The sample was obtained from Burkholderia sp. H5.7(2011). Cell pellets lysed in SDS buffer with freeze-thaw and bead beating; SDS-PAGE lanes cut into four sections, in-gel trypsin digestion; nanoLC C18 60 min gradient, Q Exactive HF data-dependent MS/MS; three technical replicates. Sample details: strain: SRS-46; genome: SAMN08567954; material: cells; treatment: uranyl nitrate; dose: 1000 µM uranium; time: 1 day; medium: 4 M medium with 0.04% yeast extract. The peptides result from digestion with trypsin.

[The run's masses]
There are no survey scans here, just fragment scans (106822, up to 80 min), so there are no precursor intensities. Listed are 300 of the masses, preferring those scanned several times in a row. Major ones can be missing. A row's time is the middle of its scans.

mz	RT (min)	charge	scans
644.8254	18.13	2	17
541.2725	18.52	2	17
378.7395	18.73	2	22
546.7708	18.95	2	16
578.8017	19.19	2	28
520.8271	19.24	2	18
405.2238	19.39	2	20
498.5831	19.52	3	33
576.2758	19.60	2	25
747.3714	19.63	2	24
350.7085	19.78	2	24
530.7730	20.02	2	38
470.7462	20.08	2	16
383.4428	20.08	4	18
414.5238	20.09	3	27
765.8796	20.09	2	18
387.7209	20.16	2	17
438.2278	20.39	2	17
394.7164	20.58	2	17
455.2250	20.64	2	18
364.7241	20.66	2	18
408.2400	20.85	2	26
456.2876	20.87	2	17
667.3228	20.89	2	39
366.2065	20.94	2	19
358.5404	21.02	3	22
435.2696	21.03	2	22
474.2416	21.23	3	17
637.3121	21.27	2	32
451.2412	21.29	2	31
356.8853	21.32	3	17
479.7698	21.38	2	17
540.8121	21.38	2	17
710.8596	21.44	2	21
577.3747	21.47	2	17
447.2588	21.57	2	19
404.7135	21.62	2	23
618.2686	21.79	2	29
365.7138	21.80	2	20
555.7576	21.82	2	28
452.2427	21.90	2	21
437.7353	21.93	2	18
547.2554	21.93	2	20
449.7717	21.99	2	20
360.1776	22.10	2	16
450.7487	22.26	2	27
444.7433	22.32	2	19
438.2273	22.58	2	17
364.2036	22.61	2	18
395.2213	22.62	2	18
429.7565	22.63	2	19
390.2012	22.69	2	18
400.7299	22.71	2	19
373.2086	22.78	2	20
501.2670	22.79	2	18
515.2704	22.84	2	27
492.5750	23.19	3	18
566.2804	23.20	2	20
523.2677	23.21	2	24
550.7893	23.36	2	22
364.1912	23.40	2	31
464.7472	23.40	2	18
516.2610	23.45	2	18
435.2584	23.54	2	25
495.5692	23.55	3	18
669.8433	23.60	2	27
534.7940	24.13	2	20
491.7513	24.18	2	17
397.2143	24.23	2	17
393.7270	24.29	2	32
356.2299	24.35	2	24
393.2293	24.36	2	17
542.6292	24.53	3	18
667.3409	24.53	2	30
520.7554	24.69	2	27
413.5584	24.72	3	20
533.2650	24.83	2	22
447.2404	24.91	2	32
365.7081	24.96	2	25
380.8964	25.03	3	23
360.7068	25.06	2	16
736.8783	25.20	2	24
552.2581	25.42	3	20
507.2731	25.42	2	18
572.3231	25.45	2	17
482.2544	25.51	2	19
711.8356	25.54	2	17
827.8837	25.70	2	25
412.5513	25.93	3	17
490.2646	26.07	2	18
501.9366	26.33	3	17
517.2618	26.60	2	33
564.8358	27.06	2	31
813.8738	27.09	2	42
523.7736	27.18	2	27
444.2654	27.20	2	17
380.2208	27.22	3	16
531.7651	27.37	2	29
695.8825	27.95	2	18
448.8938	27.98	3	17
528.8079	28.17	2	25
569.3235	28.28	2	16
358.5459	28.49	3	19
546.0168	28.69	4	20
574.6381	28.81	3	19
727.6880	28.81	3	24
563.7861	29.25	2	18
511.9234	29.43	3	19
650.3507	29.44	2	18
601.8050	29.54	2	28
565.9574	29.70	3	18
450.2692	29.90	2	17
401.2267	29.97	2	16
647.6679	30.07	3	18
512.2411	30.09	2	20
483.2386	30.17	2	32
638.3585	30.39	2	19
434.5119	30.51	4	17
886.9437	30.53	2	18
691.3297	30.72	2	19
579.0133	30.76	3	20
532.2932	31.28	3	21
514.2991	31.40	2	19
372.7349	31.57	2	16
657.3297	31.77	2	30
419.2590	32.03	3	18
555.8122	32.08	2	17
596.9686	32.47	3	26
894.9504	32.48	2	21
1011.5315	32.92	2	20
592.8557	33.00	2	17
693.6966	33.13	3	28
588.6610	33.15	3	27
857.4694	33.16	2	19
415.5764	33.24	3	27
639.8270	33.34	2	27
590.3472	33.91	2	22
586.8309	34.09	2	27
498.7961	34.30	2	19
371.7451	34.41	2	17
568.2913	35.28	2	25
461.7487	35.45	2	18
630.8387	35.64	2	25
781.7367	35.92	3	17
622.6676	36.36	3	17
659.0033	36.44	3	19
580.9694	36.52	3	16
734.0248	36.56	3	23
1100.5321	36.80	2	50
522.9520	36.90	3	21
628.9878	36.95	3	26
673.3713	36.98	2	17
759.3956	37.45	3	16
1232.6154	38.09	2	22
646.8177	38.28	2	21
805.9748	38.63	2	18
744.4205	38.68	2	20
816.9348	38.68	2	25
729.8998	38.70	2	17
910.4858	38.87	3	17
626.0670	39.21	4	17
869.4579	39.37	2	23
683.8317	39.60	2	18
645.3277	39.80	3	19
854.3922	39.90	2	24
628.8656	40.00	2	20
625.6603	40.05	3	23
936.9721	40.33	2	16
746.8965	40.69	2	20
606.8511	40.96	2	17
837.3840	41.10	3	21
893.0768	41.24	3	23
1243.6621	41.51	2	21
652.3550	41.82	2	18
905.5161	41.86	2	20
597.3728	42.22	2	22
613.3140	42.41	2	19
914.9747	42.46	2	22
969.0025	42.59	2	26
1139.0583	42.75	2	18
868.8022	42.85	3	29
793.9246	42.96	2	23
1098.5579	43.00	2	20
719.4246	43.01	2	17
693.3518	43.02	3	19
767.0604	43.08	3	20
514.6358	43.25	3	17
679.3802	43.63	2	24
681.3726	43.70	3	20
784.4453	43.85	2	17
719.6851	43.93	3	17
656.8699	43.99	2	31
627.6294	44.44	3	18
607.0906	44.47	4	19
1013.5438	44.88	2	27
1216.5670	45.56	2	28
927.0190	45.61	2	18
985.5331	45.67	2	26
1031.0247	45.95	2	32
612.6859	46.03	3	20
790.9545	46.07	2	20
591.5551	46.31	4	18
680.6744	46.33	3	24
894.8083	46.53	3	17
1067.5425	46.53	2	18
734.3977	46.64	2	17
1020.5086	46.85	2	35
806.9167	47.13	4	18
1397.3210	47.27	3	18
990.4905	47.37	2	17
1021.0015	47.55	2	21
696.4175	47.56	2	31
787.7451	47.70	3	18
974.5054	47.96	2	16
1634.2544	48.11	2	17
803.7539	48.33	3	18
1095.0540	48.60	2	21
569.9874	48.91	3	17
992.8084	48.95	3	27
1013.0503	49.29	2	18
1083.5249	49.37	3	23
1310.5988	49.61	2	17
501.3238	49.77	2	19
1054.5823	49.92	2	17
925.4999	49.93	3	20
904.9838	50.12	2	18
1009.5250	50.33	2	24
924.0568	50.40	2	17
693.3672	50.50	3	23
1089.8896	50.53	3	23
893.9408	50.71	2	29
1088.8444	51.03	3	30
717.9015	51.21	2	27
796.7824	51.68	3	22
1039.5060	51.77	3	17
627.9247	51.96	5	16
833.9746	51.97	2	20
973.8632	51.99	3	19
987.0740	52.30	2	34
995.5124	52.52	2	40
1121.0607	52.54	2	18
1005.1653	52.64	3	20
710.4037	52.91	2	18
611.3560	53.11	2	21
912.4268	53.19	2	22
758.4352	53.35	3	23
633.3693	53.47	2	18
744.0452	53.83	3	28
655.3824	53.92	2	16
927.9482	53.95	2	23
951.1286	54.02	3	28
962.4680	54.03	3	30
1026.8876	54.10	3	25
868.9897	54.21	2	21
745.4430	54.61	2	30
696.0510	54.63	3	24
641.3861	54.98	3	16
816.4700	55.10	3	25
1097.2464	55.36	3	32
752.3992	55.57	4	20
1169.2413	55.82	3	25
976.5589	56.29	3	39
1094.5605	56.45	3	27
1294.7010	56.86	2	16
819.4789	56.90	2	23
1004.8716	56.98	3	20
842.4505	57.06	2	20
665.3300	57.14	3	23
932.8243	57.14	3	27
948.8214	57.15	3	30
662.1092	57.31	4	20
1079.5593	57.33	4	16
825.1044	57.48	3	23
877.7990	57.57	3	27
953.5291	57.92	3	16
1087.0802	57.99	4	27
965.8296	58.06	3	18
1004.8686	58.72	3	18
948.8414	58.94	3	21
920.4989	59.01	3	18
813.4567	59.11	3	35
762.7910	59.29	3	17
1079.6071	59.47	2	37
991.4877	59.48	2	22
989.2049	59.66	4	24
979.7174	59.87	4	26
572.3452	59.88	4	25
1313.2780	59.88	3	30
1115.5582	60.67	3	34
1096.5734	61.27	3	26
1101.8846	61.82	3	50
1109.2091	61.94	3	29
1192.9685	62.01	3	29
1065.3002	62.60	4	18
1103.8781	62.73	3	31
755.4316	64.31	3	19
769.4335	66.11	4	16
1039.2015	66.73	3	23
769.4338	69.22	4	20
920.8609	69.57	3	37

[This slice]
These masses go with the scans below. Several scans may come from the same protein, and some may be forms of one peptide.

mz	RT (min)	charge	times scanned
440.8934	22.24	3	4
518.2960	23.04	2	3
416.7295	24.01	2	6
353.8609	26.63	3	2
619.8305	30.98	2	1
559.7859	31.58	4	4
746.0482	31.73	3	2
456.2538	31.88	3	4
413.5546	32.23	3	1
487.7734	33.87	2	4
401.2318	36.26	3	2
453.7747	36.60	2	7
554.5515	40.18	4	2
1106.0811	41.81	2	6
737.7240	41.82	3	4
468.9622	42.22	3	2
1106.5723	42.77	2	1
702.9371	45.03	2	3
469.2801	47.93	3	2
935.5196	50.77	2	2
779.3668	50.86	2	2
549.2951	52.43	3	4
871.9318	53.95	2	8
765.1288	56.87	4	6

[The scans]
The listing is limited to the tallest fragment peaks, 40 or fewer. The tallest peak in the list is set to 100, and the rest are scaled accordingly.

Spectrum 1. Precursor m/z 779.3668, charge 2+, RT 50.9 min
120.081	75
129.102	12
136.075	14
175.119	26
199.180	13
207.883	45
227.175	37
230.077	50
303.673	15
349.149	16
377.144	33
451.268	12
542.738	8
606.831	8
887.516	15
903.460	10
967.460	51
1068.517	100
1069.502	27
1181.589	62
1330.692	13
Labelled peaks: F immonium 120.081 | Y immonium 136.075 | y1 175.119 | b3 230.077 | a4 349.149 | b4 377.144 | y3 451.268 | y7 967.460 | y8 1068.517 | y9 1181.589
Likeliest peptide: DGGFLTSNWELYR, 99%

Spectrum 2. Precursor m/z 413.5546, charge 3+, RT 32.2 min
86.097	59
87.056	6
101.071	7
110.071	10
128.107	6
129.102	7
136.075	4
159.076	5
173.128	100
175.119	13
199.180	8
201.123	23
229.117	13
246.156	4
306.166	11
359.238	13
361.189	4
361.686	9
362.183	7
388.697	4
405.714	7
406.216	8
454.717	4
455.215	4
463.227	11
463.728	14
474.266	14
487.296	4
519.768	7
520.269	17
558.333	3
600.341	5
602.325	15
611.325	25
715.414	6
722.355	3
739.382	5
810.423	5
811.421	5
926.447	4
Labelled peaks: L/I immonium 86.097 | Q immonium 101.071 | H immonium 110.071 | a2 173.128 | y1 175.119 | b2 201.123 | int(LD) 229.117 | y2 246.156 | y5^2 306.166 | y3 359.238 | y6-H2O^2 361.189 | y6-NH3^2 361.686 | y7^2 405.714 | y8-NH3^2 454.717 | y8^2 463.227 | y4 474.266 | y9^2 519.768 | y5 611.325 | y6-NH3 722.355 | y6 739.382 | y7 810.423 | y7+i 811.421
Likeliest peptide: SILDAQHDIAR, 99%

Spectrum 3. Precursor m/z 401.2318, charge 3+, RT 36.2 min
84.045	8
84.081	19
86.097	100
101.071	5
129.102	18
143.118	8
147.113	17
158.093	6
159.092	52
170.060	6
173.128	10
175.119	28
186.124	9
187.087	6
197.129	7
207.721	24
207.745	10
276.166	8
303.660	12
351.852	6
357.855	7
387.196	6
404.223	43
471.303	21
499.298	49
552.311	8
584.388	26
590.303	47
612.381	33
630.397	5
Labelled peaks: Q-NH3 immonium 84.045 | L/I immonium 86.097 | Q immonium 101.071 | y1-NH3 158.093 | W immonium 159.092 | y1 175.119 | y2 276.166 | y3-NH3 387.196 | y3 404.223 | a5 471.303 | b5 499.298 | a6 584.388 | y4 590.303 | b6 612.381
Likeliest peptide: ARVTALWQTR, 95%

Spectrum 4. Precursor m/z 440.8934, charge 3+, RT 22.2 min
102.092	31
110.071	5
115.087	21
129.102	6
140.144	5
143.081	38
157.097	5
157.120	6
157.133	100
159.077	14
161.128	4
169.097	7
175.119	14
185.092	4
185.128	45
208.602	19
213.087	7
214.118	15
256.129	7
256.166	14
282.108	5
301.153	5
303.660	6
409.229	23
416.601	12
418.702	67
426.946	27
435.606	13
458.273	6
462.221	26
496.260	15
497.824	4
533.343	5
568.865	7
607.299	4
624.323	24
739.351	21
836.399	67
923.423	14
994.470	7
Labelled peaks: H immonium 110.071 | int(AA-CO) 115.087 | int(AA) 143.081 | int(SP-CO) 157.097 | a2 157.133 | int(AS) 159.077 | y1 175.119 | int(SP) 185.092 | b2 185.128 | int(PD) 213.087 | int(AAA) 214.118 | int(ASP) 256.129 | b3 256.166 | y5-H2O^2 303.660 | y3 409.229 | y7^2 418.702 | y8^2 462.221 | y4 496.260 | y5-NH3 607.299 | y5 624.323 | y6 739.351 | y7 836.399 | y8 923.423 | y9 994.470
Likeliest peptide: ALAAASPDQSPHR, 99%

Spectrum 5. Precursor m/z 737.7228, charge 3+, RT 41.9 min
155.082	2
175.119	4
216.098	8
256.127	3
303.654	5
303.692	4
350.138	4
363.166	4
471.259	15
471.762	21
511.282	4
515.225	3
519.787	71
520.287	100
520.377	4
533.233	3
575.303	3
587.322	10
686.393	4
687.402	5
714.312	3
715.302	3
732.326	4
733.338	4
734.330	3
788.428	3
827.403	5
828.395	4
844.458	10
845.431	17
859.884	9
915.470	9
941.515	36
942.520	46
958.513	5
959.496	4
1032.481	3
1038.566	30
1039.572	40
Labelled peaks: int(GP) 155.082 | y1 175.119 | int(SQ) 216.098 | int(GPT) 256.127 | int(YQA) 363.166 | y9^2 471.259 | y10-NH3^2 511.282 | b6-H2O 515.225 | y10^2 519.787 | b6 533.233 | y11-NH3^2 575.303 | y5 587.322 | y6 686.393 | b8-H2O 714.312 | b8-NH3 715.302 | b8 732.326 | b9-H2O 827.403 | b9-NH3 828.395 | y8 844.458 | y9 941.515 | b10 958.513 | y10 1038.566
Likeliest peptide: GGGPTYQAILSQPPGTVNGQIR, 90%

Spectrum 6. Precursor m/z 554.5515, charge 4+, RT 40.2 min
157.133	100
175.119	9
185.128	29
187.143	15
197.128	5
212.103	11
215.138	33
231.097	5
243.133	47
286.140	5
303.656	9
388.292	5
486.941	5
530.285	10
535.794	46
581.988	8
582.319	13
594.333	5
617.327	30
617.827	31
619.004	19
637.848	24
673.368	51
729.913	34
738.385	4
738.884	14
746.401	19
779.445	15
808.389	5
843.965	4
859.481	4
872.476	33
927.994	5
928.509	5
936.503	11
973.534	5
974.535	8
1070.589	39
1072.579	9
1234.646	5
Labelled peaks: y1 175.119 | a2 187.143 | b2-H2O 197.128 | b2 215.138 | int(GEV) 286.140 | y13^3 486.941 | y9^2 530.285 | y16^3 581.988 | y16^3+i 582.319 | y10^2 594.333 | y11^2 637.848 | y12^2 673.368 | y13^2 729.913 | y14^2 779.445 | y15^2 843.965 | y16^2 872.476 | y17-NH3^2 927.994 | y17^2 936.503
Likeliest peptide: LTEQGEVIASKFANPEIGRR, 99%
Apparently also in the isolation window: AILEYPNIDQDLKK, charge 3, m/z 553.97; its peaks: b2 185.128 | y3 388.292 | y6 746.401 | y7 859.481 | y8 973.534

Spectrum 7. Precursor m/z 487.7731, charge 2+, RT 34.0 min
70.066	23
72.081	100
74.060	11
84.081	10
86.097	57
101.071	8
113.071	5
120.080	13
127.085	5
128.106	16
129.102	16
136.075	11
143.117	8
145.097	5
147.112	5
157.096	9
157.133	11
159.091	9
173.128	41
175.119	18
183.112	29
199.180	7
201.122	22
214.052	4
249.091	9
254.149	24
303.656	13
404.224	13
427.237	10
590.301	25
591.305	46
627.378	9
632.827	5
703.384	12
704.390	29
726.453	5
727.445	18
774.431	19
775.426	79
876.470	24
Against scan 3, this peptide measures about 227.14 Da lighter. Recurring here: that scan's y1, y3 and y4.
Labelled peaks: V immonium 72.081 | T immonium 74.060 | L/I immonium 86.097 | Q immonium 101.071 | W immonium 159.091 | a2 173.128 | y1 175.119 | b2-H2O 183.112 | b2 201.122 | b3-H2O 254.149 | y3 404.224 | y4 590.301 | y5 703.384 | y6 774.431
Likeliest peptide: VTALWQTR, 99%

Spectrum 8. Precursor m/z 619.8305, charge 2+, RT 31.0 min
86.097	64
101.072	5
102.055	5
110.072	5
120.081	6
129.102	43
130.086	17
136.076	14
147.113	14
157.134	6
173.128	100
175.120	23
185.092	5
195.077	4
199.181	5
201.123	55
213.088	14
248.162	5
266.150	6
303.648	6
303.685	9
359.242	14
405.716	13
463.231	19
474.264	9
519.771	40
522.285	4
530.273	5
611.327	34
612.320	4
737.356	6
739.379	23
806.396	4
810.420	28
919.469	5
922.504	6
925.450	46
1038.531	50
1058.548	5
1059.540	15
Same neutral mass as scan 2, at another charge. Recurring here: scan 2's y3, y4, y5, y6, y7, y7^2, y8^2 and y9^2.
Labelled peaks: L/I immonium 86.097 | Q immonium 101.072 | H immonium 110.072 | a2 173.128 | y1 175.120 | b2 201.123 | y3 359.242 | y7^2 405.716 | y8^2 463.231 | y4 474.264 | y9^2 519.771 | y5 611.327 | y6 739.379 | y7 810.420 | y8 925.450 | y9 1038.531
Likeliest peptide: SILDAQHDIAR, 99%

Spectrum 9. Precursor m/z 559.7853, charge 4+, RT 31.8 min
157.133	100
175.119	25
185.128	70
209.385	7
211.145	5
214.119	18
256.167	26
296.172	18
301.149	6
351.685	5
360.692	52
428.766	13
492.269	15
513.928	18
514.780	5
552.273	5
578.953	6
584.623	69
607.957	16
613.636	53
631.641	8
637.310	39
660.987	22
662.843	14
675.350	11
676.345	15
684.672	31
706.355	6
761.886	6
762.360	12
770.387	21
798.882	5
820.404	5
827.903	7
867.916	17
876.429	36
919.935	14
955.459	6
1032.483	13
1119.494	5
Against scan 4, the neutral mass is about 915.45 Da heavier. The peaks in common include scan 4's b2, b3 and y1. Moved by the same mass, divided by the ion's charge: scan 4's y7^2 to 876.429 (y14^2 here), y8^2 to 919.935 (y15^2 here).
Labelled peaks: a2 157.133 | y1 175.119 | b2 185.128 | int(AAA) 214.119 | b3 256.167 | y4^2 296.172 | int(AAAS) 301.149 | y5-H2O^2 351.685 | y5^2 360.692 | y12^3 513.928 | y13^3 552.273 | y14^3 584.623 | y15^3 613.636 | y16^3 637.310 | y17^3 660.987 | y10^2 662.843 | y18^3 684.672 | y11^2 706.355 | y12-NH3^2 761.886 | y12^2 770.387 | y13^2 827.903 | y14-NH3^2 867.916 | y14^2 876.429 | y15^2 919.935 | y16^2 955.459
Likeliest peptide: ALAAASPDQSPHRVDEPYRR, 99%

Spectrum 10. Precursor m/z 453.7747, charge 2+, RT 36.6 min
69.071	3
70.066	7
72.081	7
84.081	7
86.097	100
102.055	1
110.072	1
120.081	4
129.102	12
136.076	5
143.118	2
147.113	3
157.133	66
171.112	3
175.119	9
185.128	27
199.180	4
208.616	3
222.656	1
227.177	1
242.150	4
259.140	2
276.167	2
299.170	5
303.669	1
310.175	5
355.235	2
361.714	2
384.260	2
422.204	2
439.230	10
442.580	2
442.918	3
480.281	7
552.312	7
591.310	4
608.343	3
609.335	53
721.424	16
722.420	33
Labelled peaks: L/I immonium 86.097 | Y immonium 136.076 | int(IG-CO) 143.118 | a2 157.133 | int(IG) 171.112 | y1 175.119 | b2 185.128 | int(LI-CO) 199.180 | int(LI) 227.177 | y2-NH3 259.140 | y2 276.167 | b4 355.235 | y6^2 361.714 | y3-NH3 422.204 | y3 439.230 | y4 552.312 | y5 609.335 | y6 722.420
Likeliest peptide: ALIGIYTR, 99%

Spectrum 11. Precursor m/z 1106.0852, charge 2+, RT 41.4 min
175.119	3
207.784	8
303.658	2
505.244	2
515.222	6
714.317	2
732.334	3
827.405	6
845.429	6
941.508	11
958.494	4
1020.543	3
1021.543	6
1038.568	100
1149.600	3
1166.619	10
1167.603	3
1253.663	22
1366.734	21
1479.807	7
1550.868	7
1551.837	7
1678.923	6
Same neutral mass as scan 5, in a different charge state. Recurring here: that scan's b8, b10, y1, y9 and y10.
Labelled peaks: y1 175.119 | b6-H2O 515.222 | b8-H2O 714.317 | b8 732.334 | b9-H2O 827.405 | b9 845.429 | y9 941.508 | b10 958.494 | y19^2 1020.543 | y10-NH3 1021.543 | y10 1038.568 | y11-NH3 1149.600 | y11 1166.619 | y12 1253.663 | y13 1366.734 | y14 1479.807 | y15 1550.868 | y16 1678.923
Likeliest peptide: GGGPTYQAILSQPPGTVNGQIR, 90%

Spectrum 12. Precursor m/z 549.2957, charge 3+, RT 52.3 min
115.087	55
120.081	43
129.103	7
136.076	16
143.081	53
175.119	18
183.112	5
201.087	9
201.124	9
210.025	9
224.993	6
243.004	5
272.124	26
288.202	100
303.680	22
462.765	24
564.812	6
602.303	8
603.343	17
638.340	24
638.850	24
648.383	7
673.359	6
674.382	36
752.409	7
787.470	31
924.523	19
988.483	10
Labelled peaks: a2 115.087 | F immonium 120.081 | b2 143.081 | y1 175.119 | int(SI-H2O) 183.112 | int(AE) 201.087 | int(SI) 201.124 | b3 272.124 | y2 288.202 | y8^2 462.765 | y10^2 564.812 | y5 603.343 | y11^2 638.340 | y6 674.382 | y13^2 752.409 | y7 787.470 | y8 924.523
Likeliest peptide: AAEVFGFHLASIDLR, 99%

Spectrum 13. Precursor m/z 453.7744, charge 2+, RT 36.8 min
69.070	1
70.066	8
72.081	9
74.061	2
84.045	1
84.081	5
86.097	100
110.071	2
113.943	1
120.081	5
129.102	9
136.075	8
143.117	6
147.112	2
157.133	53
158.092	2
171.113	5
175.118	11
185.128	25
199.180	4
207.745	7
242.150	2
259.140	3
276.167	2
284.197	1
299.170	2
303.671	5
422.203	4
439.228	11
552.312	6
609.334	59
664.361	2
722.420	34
The same precursor as scan 10 and at about the same time. The peaks in common include scan 10's b2, y1, y2, y3, y4, y5 and y6.
Labelled peaks: T immonium 74.061 | L/I immonium 86.097 | Y immonium 136.075 | int(IG-CO) 143.117 | a2 157.133 | y1-NH3 158.092 | int(IG) 171.113 | y1 175.118 | b2 185.128 | y2-NH3 259.140 | y2 276.167 | int(LIG) 284.197 | y3-NH3 422.203 | y3 439.228 | y4 552.312 | y5 609.334 | y6 722.420
Likeliest peptide: ALIGIYTR, 99%

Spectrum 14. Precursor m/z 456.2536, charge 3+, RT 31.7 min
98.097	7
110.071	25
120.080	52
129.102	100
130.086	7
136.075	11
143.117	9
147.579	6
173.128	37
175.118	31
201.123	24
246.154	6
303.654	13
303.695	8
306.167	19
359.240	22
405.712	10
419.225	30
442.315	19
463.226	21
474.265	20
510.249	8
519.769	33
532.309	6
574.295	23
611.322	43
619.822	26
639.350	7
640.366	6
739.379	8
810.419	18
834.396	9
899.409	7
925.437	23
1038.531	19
Against scan 8, the neutral mass is about 128.09 Da heavier. Recurring here: that scan's y5, y6, y7, y7^2, y8, y8^2, y9 and y9^2.
Labelled peaks: H immonium 110.071 | int(SI-CO) 173.128 | y1 175.118 | int(SI) 201.123 | y2 246.154 | y5^2 306.167 | y3 359.240 | y7^2 405.712 | y8^2 463.226 | y4 474.265 | y9^2 519.769 | y5 611.322 | y11^2 619.822 | y6 739.379 | y7 810.419 | y8 925.437 | y9 1038.531
Likeliest peptide: KSILDAQHDIAR, 99%

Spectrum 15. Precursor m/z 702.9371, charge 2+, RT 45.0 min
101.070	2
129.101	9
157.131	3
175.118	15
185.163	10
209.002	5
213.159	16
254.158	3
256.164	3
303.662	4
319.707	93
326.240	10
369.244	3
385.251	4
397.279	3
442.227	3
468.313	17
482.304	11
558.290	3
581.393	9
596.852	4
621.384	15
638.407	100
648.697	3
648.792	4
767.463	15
Labelled peaks: y1 175.118 | a2 185.163 | b2 213.159 | int(PR) 254.158 | int(LAA) 256.164 | b3 326.240 | int(LLAA) 369.244 | y3 385.251 | b4 397.279 | b5 468.313 | b6 581.393 | y11^2 596.852 | y5-NH3 621.384 | y5 638.407 | b8 767.463
Likeliest peptide: VLLAALADPRPLR, 99%

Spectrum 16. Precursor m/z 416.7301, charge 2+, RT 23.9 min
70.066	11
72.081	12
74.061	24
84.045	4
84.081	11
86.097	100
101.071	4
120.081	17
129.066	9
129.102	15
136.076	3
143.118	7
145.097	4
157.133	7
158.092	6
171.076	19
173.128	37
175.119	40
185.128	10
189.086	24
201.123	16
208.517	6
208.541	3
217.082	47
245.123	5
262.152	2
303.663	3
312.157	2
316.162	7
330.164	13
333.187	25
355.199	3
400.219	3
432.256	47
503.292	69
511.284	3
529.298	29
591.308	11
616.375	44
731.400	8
Labelled peaks: V immonium 72.081 | a1 74.061 | L/I immonium 86.097 | int(LA-CO) 157.133 | y1-NH3 158.092 | y1 175.119 | int(LA) 185.128 | a2 189.086 | b2 217.082 | y2-NH3 245.123 | y2 262.152 | b3-H2O 312.157 | y3-NH3 316.162 | b3 330.164 | y3 333.187 | y4 432.256 | y5 503.292 | y6 616.375 | y7 731.400
Likeliest peptide: TDLAVASR, 99%

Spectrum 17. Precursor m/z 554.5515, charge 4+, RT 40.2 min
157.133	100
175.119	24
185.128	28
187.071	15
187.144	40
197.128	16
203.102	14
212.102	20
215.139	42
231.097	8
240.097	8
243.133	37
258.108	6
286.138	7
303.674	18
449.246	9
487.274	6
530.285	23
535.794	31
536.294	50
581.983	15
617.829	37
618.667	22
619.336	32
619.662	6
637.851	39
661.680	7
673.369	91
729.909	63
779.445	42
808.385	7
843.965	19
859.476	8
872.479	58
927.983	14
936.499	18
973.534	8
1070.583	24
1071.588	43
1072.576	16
Same precursor as scan 6 and at about the same time. Recurring here: scan 6's y11^2, y12^2, y13^2, y14^2, y15^2, y16^2, y16^3 and y17^2.
Labelled peaks: int(IA-CO) 157.133 | y1 175.119 | int(IA) 185.128 | int(GE) 187.071 | a2 187.144 | b2-H2O 197.128 | int(TE-CO) 203.102 | int(NP) 212.102 | b2 215.139 | int(TE) 231.097 | int(EQ-H2O) 240.097 | int(EI) 243.133 | int(EQ) 258.108 | int(GEV) 286.138 | y12^3 449.246 | y9^2 530.285 | y16^3 581.983 | y11^2 637.851 | y12^2 673.369 | y13^2 729.909 | y14^2 779.445 | y15^2 843.965 | y16^2 872.479 | y17-NH3^2 927.983 | y17^2 936.499
Likeliest peptide: LTEQGEVIASKFANPEIGRR, 99%

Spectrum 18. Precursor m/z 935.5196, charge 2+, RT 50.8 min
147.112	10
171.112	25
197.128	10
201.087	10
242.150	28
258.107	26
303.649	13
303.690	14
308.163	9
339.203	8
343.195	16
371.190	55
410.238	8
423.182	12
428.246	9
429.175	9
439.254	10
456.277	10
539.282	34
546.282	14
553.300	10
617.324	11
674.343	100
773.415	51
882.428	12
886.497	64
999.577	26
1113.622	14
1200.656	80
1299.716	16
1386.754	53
Labelled peaks: y1 147.112 | b2 171.112 | int(AE) 201.087 | b3 242.150 | int(GAE) 258.107 | a4 343.195 | b4 371.190 | int(SNLL) 428.246 | y5 546.282 | b6-H2O 553.300 | y6 617.324 | y7 674.343 | y8 773.415 | y9 886.497 | y10 999.577 | y11 1113.622 | y12 1200.656 | y13 1299.716 | y14 1386.754
Likeliest peptide: LGAELSVSNLLVGANDAVK, 99%

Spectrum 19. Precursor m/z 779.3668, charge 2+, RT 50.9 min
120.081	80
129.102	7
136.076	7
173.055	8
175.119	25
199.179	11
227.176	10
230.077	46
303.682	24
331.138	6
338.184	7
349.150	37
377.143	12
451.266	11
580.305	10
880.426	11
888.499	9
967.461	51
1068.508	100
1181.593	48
The same precursor as scan 1 and at about the same time. Recurring here: scan 1's b3, b4, y1, y3, y7, y8 and y9.
Labelled peaks: F immonium 120.081 | Y immonium 136.076 | b2 173.055 | y1 175.119 | b3 230.077 | y2 338.184 | a4 349.150 | b4 377.143 | y3 451.266 | y4 580.305 | y6 880.426 | y7 967.461 | y8 1068.508 | y9 1181.593
Likeliest peptide: DGGFLTSNWELYR, 99%

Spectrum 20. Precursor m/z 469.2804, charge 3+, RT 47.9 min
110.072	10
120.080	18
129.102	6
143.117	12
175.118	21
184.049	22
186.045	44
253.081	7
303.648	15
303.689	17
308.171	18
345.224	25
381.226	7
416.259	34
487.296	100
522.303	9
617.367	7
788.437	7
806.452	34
Labelled peaks: H immonium 110.072 | a2 143.117 | y1 175.118 | b3 308.171 | y3 345.224 | y4 416.259 | y5 487.296 | b5 522.303 | b6-H2O 617.367 | b8-H2O 788.437 | b8 806.452
Likeliest peptide: GIHLTINGIAAGLR, 99%

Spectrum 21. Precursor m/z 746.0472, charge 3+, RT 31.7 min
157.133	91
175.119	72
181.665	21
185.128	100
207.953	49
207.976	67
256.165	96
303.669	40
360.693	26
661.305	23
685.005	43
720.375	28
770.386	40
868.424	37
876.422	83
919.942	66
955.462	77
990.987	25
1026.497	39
Same neutral mass as scan 9, in a different charge state and at about the same time. Shared peaks include scan 9's b2, b3, y1, y5^2, y12^2, y14^2, y15^2 and y16^2.
Labelled peaks: a2 157.133 | y1 175.119 | b2 185.128 | b3 256.165 | y5^2 360.693 | y5 720.375 | y12^2 770.386 | y14^2 876.422 | y15^2 919.942 | y16^2 955.462 | y17^2 990.987 | y18^2 1026.497
Likeliest peptide: ALAAASPDQSPHRVDEPYRR, 90%

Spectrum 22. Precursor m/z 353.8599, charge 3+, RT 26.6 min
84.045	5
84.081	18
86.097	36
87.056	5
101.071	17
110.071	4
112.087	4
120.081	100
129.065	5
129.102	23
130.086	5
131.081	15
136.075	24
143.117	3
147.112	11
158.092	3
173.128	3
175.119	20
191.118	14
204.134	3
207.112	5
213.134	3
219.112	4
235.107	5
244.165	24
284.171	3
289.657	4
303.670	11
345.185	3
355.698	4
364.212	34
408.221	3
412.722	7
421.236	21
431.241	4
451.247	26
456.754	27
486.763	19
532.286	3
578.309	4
Labelled peaks: E-H2O immonium 84.045 | L/I immonium 86.097 | N immonium 87.056 | R-NH3 immonium 112.087 | F immonium 120.081 | y1-NH3 158.092 | y1 175.119 | a2 191.118 | b2 219.112 | y6-NH3^2 355.698 | y6^2 364.212 | y7-NH3^2 412.722 | y7^2 421.236 | y8^2 456.754
Likeliest peptide: FANPEIGRR, 90%

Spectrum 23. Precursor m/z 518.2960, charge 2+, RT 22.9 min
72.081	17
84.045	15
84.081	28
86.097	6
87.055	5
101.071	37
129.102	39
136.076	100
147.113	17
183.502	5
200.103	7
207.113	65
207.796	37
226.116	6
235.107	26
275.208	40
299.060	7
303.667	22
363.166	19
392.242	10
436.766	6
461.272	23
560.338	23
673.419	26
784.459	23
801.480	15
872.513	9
Labelled peaks: V immonium 72.081 | Q-NH3 immonium 84.045 | K-NH3 immonium 84.081 | L/I immonium 86.097 | Q immonium 101.071 | y1-H2O 129.102 | Y immonium 136.076 | y1 147.113 | int(AQ) 200.103 | a2 207.113 | b2 235.107 | y2 275.208 | b3 363.166 | y7-H2O^2 392.242 | y8^2 436.766 | y4 461.272 | y5 560.338 | y6 673.419 | y7-NH3 784.459 | y7 801.480 | y8 872.513
Likeliest peptide: YAQLVADKK, 99%

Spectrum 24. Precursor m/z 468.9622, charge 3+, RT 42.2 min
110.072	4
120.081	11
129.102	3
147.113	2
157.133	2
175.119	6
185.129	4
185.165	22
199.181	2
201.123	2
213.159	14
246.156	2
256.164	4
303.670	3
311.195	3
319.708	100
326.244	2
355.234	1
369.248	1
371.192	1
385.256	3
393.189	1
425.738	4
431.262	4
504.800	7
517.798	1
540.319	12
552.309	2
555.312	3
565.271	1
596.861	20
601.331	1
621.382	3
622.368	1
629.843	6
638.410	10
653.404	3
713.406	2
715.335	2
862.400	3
Same neutral mass as scan 15, in a different charge state, but 3 min earlier. Shared peaks include scan 15's b2, b3, y1, y3, y5 and y11^2.
Labelled peaks: int(LA-CO) 157.133 | y1 175.119 | int(LA) 185.129 | a2 185.165 | b2 213.159 | int(LAA) 256.164 | y5-NH3^2 311.195 | y5^2 319.708 | b3 326.244 | int(LLAA) 369.248 | int(ALAD) 371.192 | y3 385.256 | y9^2 504.800 | y10^2 540.319 | y11^2 596.861 | y5-NH3 621.382 | y5 638.410 | y12^2 653.404
Likeliest peptide: VLLAALADPRPLR, 99%

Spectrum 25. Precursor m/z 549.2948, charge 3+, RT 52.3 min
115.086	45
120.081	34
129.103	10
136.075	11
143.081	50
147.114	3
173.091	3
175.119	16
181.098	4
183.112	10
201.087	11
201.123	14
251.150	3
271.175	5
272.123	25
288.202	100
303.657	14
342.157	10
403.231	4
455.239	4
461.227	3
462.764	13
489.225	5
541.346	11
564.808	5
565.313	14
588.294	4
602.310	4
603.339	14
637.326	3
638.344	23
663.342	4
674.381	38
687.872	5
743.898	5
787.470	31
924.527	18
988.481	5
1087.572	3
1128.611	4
The same precursor as scan 12 and at about the same time. Shared peaks include that scan's y2, y5, y6, y7, y8, y8^2, y10^2 and y11^2.
Labelled peaks: a2 115.086 | F immonium 120.081 | b2 143.081 | int(AE-CO) 173.091 | y1 175.119 | int(SI-H2O) 183.112 | int(AE) 201.087 | int(SI) 201.123 | int(HL) 251.150 | y2-NH3 271.175 | b3 272.123 | y2 288.202 | int(GFH) 342.157 | y3 403.231 | int(GFHL) 455.239 | y8^2 462.764 | int(FGFH) 489.225 | y10^2 564.808 | y5 603.339 | y11^2 638.344 | y6 674.381 | y12^2 687.872 | y13-NH3^2 743.898 | y7 787.470 | y8 924.527 | y10 1128.611
Likeliest peptide: AAEVFGFHLASIDLR, 99%

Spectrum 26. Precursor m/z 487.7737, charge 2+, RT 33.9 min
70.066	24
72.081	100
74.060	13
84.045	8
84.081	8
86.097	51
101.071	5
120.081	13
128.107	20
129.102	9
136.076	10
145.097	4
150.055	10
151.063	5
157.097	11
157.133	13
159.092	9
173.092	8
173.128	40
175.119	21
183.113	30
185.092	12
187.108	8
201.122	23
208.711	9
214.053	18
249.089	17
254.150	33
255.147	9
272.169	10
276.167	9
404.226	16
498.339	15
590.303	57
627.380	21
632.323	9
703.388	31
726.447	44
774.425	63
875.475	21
The same precursor as scan 7 and at about the same time. Recurring here: that scan's b2, y1, y3, y4, y5 and y6.
Labelled peaks: V immonium 72.081 | T immonium 74.060 | Q-NH3 immonium 84.045 | L/I immonium 86.097 | Q immonium 101.071 | int(TA-CO) 145.097 | W immonium 159.092 | int(TA) 173.092 | a2 173.128 | y1 175.119 | b2-H2O 183.113 | b2 201.122 | b3-H2O 254.150 | y2 276.167 | y3 404.226 | y4 590.303 | y5 703.388 | y6 774.425 | y7 875.475
Likeliest peptide: VTALWQTR, 99%

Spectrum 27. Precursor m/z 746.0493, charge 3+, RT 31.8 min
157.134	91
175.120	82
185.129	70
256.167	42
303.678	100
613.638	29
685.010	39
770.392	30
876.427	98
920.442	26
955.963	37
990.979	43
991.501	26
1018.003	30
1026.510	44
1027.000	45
Same precursor as scan 21 and at about the same time. The peaks in common include scan 21's b2, b3, y1, y12^2, y14^2, y17^2 and y18^2.
Labelled peaks: a2 157.134 | y1 175.120 | b2 185.129 | b3 256.167 | y12^2 770.392 | y14^2 876.427 | y17^2 990.979 | b11-H2O 991.501 | y18-NH3^2 1018.003 | y18^2 1026.510
Likeliest peptide: ALAAASPDQSPHRVDEPYRR, 90%

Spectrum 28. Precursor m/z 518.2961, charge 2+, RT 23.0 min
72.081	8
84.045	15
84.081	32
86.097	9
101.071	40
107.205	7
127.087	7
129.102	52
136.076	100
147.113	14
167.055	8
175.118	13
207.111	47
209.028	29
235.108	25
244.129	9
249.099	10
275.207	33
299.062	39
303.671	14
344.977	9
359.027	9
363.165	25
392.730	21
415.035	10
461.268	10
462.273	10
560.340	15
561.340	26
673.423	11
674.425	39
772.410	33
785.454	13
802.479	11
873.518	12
The same precursor as scan 23 and at about the same time. Shared peaks include that scan's b2, b3, y1, y2, y4, y5 and y6.
Labelled peaks: V immonium 72.081 | Q-NH3 immonium 84.045 | K-NH3 immonium 84.081 | L/I immonium 86.097 | Q immonium 101.071 | y1-H2O 129.102 | Y immonium 136.076 | y1 147.113 | a2 207.111 | b2 235.108 | int(DK) 244.129 | y2 275.207 | b3 363.165 | y7-NH3^2 392.730 | y4 461.268 | y5 560.340 | y6 673.423
Likeliest peptide: YAQLVADKK, 99%

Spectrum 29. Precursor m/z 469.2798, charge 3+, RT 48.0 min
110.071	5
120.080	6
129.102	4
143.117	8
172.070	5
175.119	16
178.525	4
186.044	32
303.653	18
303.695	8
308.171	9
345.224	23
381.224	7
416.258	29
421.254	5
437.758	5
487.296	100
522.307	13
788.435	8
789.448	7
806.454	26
The same precursor as scan 20 and at about the same time. Shared peaks include scan 20's b3, b5, b8, y1, y3, y4 and y5.
Labelled peaks: H immonium 110.071 | a2 143.117 | int(NG) 172.070 | y1 175.119 | b3 308.171 | y3 345.224 | y4 416.258 | b4 421.254 | y5 487.296 | b5 522.307 | b8-H2O 788.435 | b8 806.454
Likeliest peptide: GIHLTINGIAAGLR, 99%

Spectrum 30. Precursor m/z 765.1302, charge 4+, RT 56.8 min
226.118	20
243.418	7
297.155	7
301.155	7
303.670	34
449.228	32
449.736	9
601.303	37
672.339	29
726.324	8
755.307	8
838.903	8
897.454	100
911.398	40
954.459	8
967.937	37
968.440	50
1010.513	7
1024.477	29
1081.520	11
Labelled peaks: no assignments
Likeliest peptide: unknown

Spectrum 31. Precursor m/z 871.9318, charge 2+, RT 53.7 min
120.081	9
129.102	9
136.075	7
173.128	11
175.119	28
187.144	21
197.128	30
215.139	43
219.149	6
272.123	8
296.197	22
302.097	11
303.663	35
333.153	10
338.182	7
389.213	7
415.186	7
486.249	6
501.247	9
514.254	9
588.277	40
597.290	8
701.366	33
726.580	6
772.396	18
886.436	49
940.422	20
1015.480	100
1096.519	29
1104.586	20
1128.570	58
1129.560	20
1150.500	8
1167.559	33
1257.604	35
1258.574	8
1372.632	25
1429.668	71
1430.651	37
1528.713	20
Labelled peaks: Y immonium 136.075 | y1 175.119 | a2 187.144 | b2-H2O 197.128 | b2 215.139 | int(VGD) 272.123 | b3-H2O 296.197 | int(GDE) 302.097 | y2 338.182 | b5 486.249 | y3 501.247 | y4 588.277 | b6-H2O 597.290 | y5 701.366 | y6 772.396 | y7 886.436 | y8 1015.480 | y9 1128.570 | y10 1257.604 | y11 1372.632 | y12 1429.668 | y13 1528.713
Likeliest peptide: LTVGDEIENALSYYR, 99%

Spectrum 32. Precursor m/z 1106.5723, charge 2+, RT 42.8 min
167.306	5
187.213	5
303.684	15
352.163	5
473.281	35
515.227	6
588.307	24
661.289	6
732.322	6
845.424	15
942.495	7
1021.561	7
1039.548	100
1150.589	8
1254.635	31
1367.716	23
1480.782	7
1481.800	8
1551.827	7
Compared with scan 11, the neutral mass is about 0.97 Da heavier. The peaks in common include that scan's b8. Shifted by that mass: scan 11's y9 to 942.495, y10 to 1039.548, y12 to 1254.635, y13 to 1367.716, y15 to 1551.827.
Labelled peaks: b5-H2O 352.163 | y4 473.281 | b6-H2O 515.227 | y5 588.307 | b7 661.289 | b8 732.322 | y9 942.495 | y10 1039.548 | y11-NH3 1150.589 | y12 1254.635 | y13 1367.716 | y15 1551.827
Likeliest peptide: GGGPTYQAILSQPPGTVN(deam)GQIR, 90%

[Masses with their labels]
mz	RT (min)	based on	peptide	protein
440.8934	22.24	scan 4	ALAAASPDQSPHR	ppc
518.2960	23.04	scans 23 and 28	YAQLVADKK	ppc
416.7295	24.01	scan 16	TDLAVASR	ppc
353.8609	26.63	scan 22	FANPEIGRR	ppc
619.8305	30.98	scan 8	SILDAQHDIAR	ppc
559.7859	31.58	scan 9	ALAAASPDQSPHRVDEPYRR	ppc
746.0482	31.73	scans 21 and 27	ALAAASPDQSPHRVDEPYRR	ppc
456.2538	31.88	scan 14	KSILDAQHDIAR	ppc
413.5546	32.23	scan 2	SILDAQHDIAR	ppc
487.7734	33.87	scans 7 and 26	VTALWQTR	ppc
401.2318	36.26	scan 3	ARVTALWQTR	ppc
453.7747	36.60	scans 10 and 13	ALIGIYTR	ppc
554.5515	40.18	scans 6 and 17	LTEQGEVIASKFANPEIGRR	ppc
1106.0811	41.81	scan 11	GGGPTYQAILSQPPGTVNGQIR	ppc
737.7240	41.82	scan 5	GGGPTYQAILSQPPGTVNGQIR	ppc
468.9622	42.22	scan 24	VLLAALADPRPLR	ppc
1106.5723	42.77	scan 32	GGGPTYQAILSQPPGTVN(deam)GQIR	ppc
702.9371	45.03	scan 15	VLLAALADPRPLR	ppc
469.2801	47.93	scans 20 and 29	GIHLTINGIAAGLR	ppc
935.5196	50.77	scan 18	LGAELSVSNLLVGANDAVK	ppc
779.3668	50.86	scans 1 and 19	DGGFLTSNWELYR	ppc
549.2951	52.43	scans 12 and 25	AAEVFGFHLASIDLR	ppc
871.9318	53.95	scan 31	LTVGDEIENALSYYR	ppc
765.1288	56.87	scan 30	unknown	-

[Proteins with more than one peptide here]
- Scans 1, 2, 3, 4, 5, 6, 7, 8, 9, 10, 11, 12, 13, 14, 15, 16, 17, 18, 19, 20, 21, 22, 23, 24, 25, 26, 27, 28, 29, 31 and 32: 18 peptides of Phosphoenolpyruvate carboxylase (ppc, A0AAW3MUV0, Burkholderia ubonensis). These scans cover residues 224-235, 258-267, 274-288, 362-408, 475-489, 523-535, 665-677, 706-747, 907-923 and 996-1009 of its 1012 residues.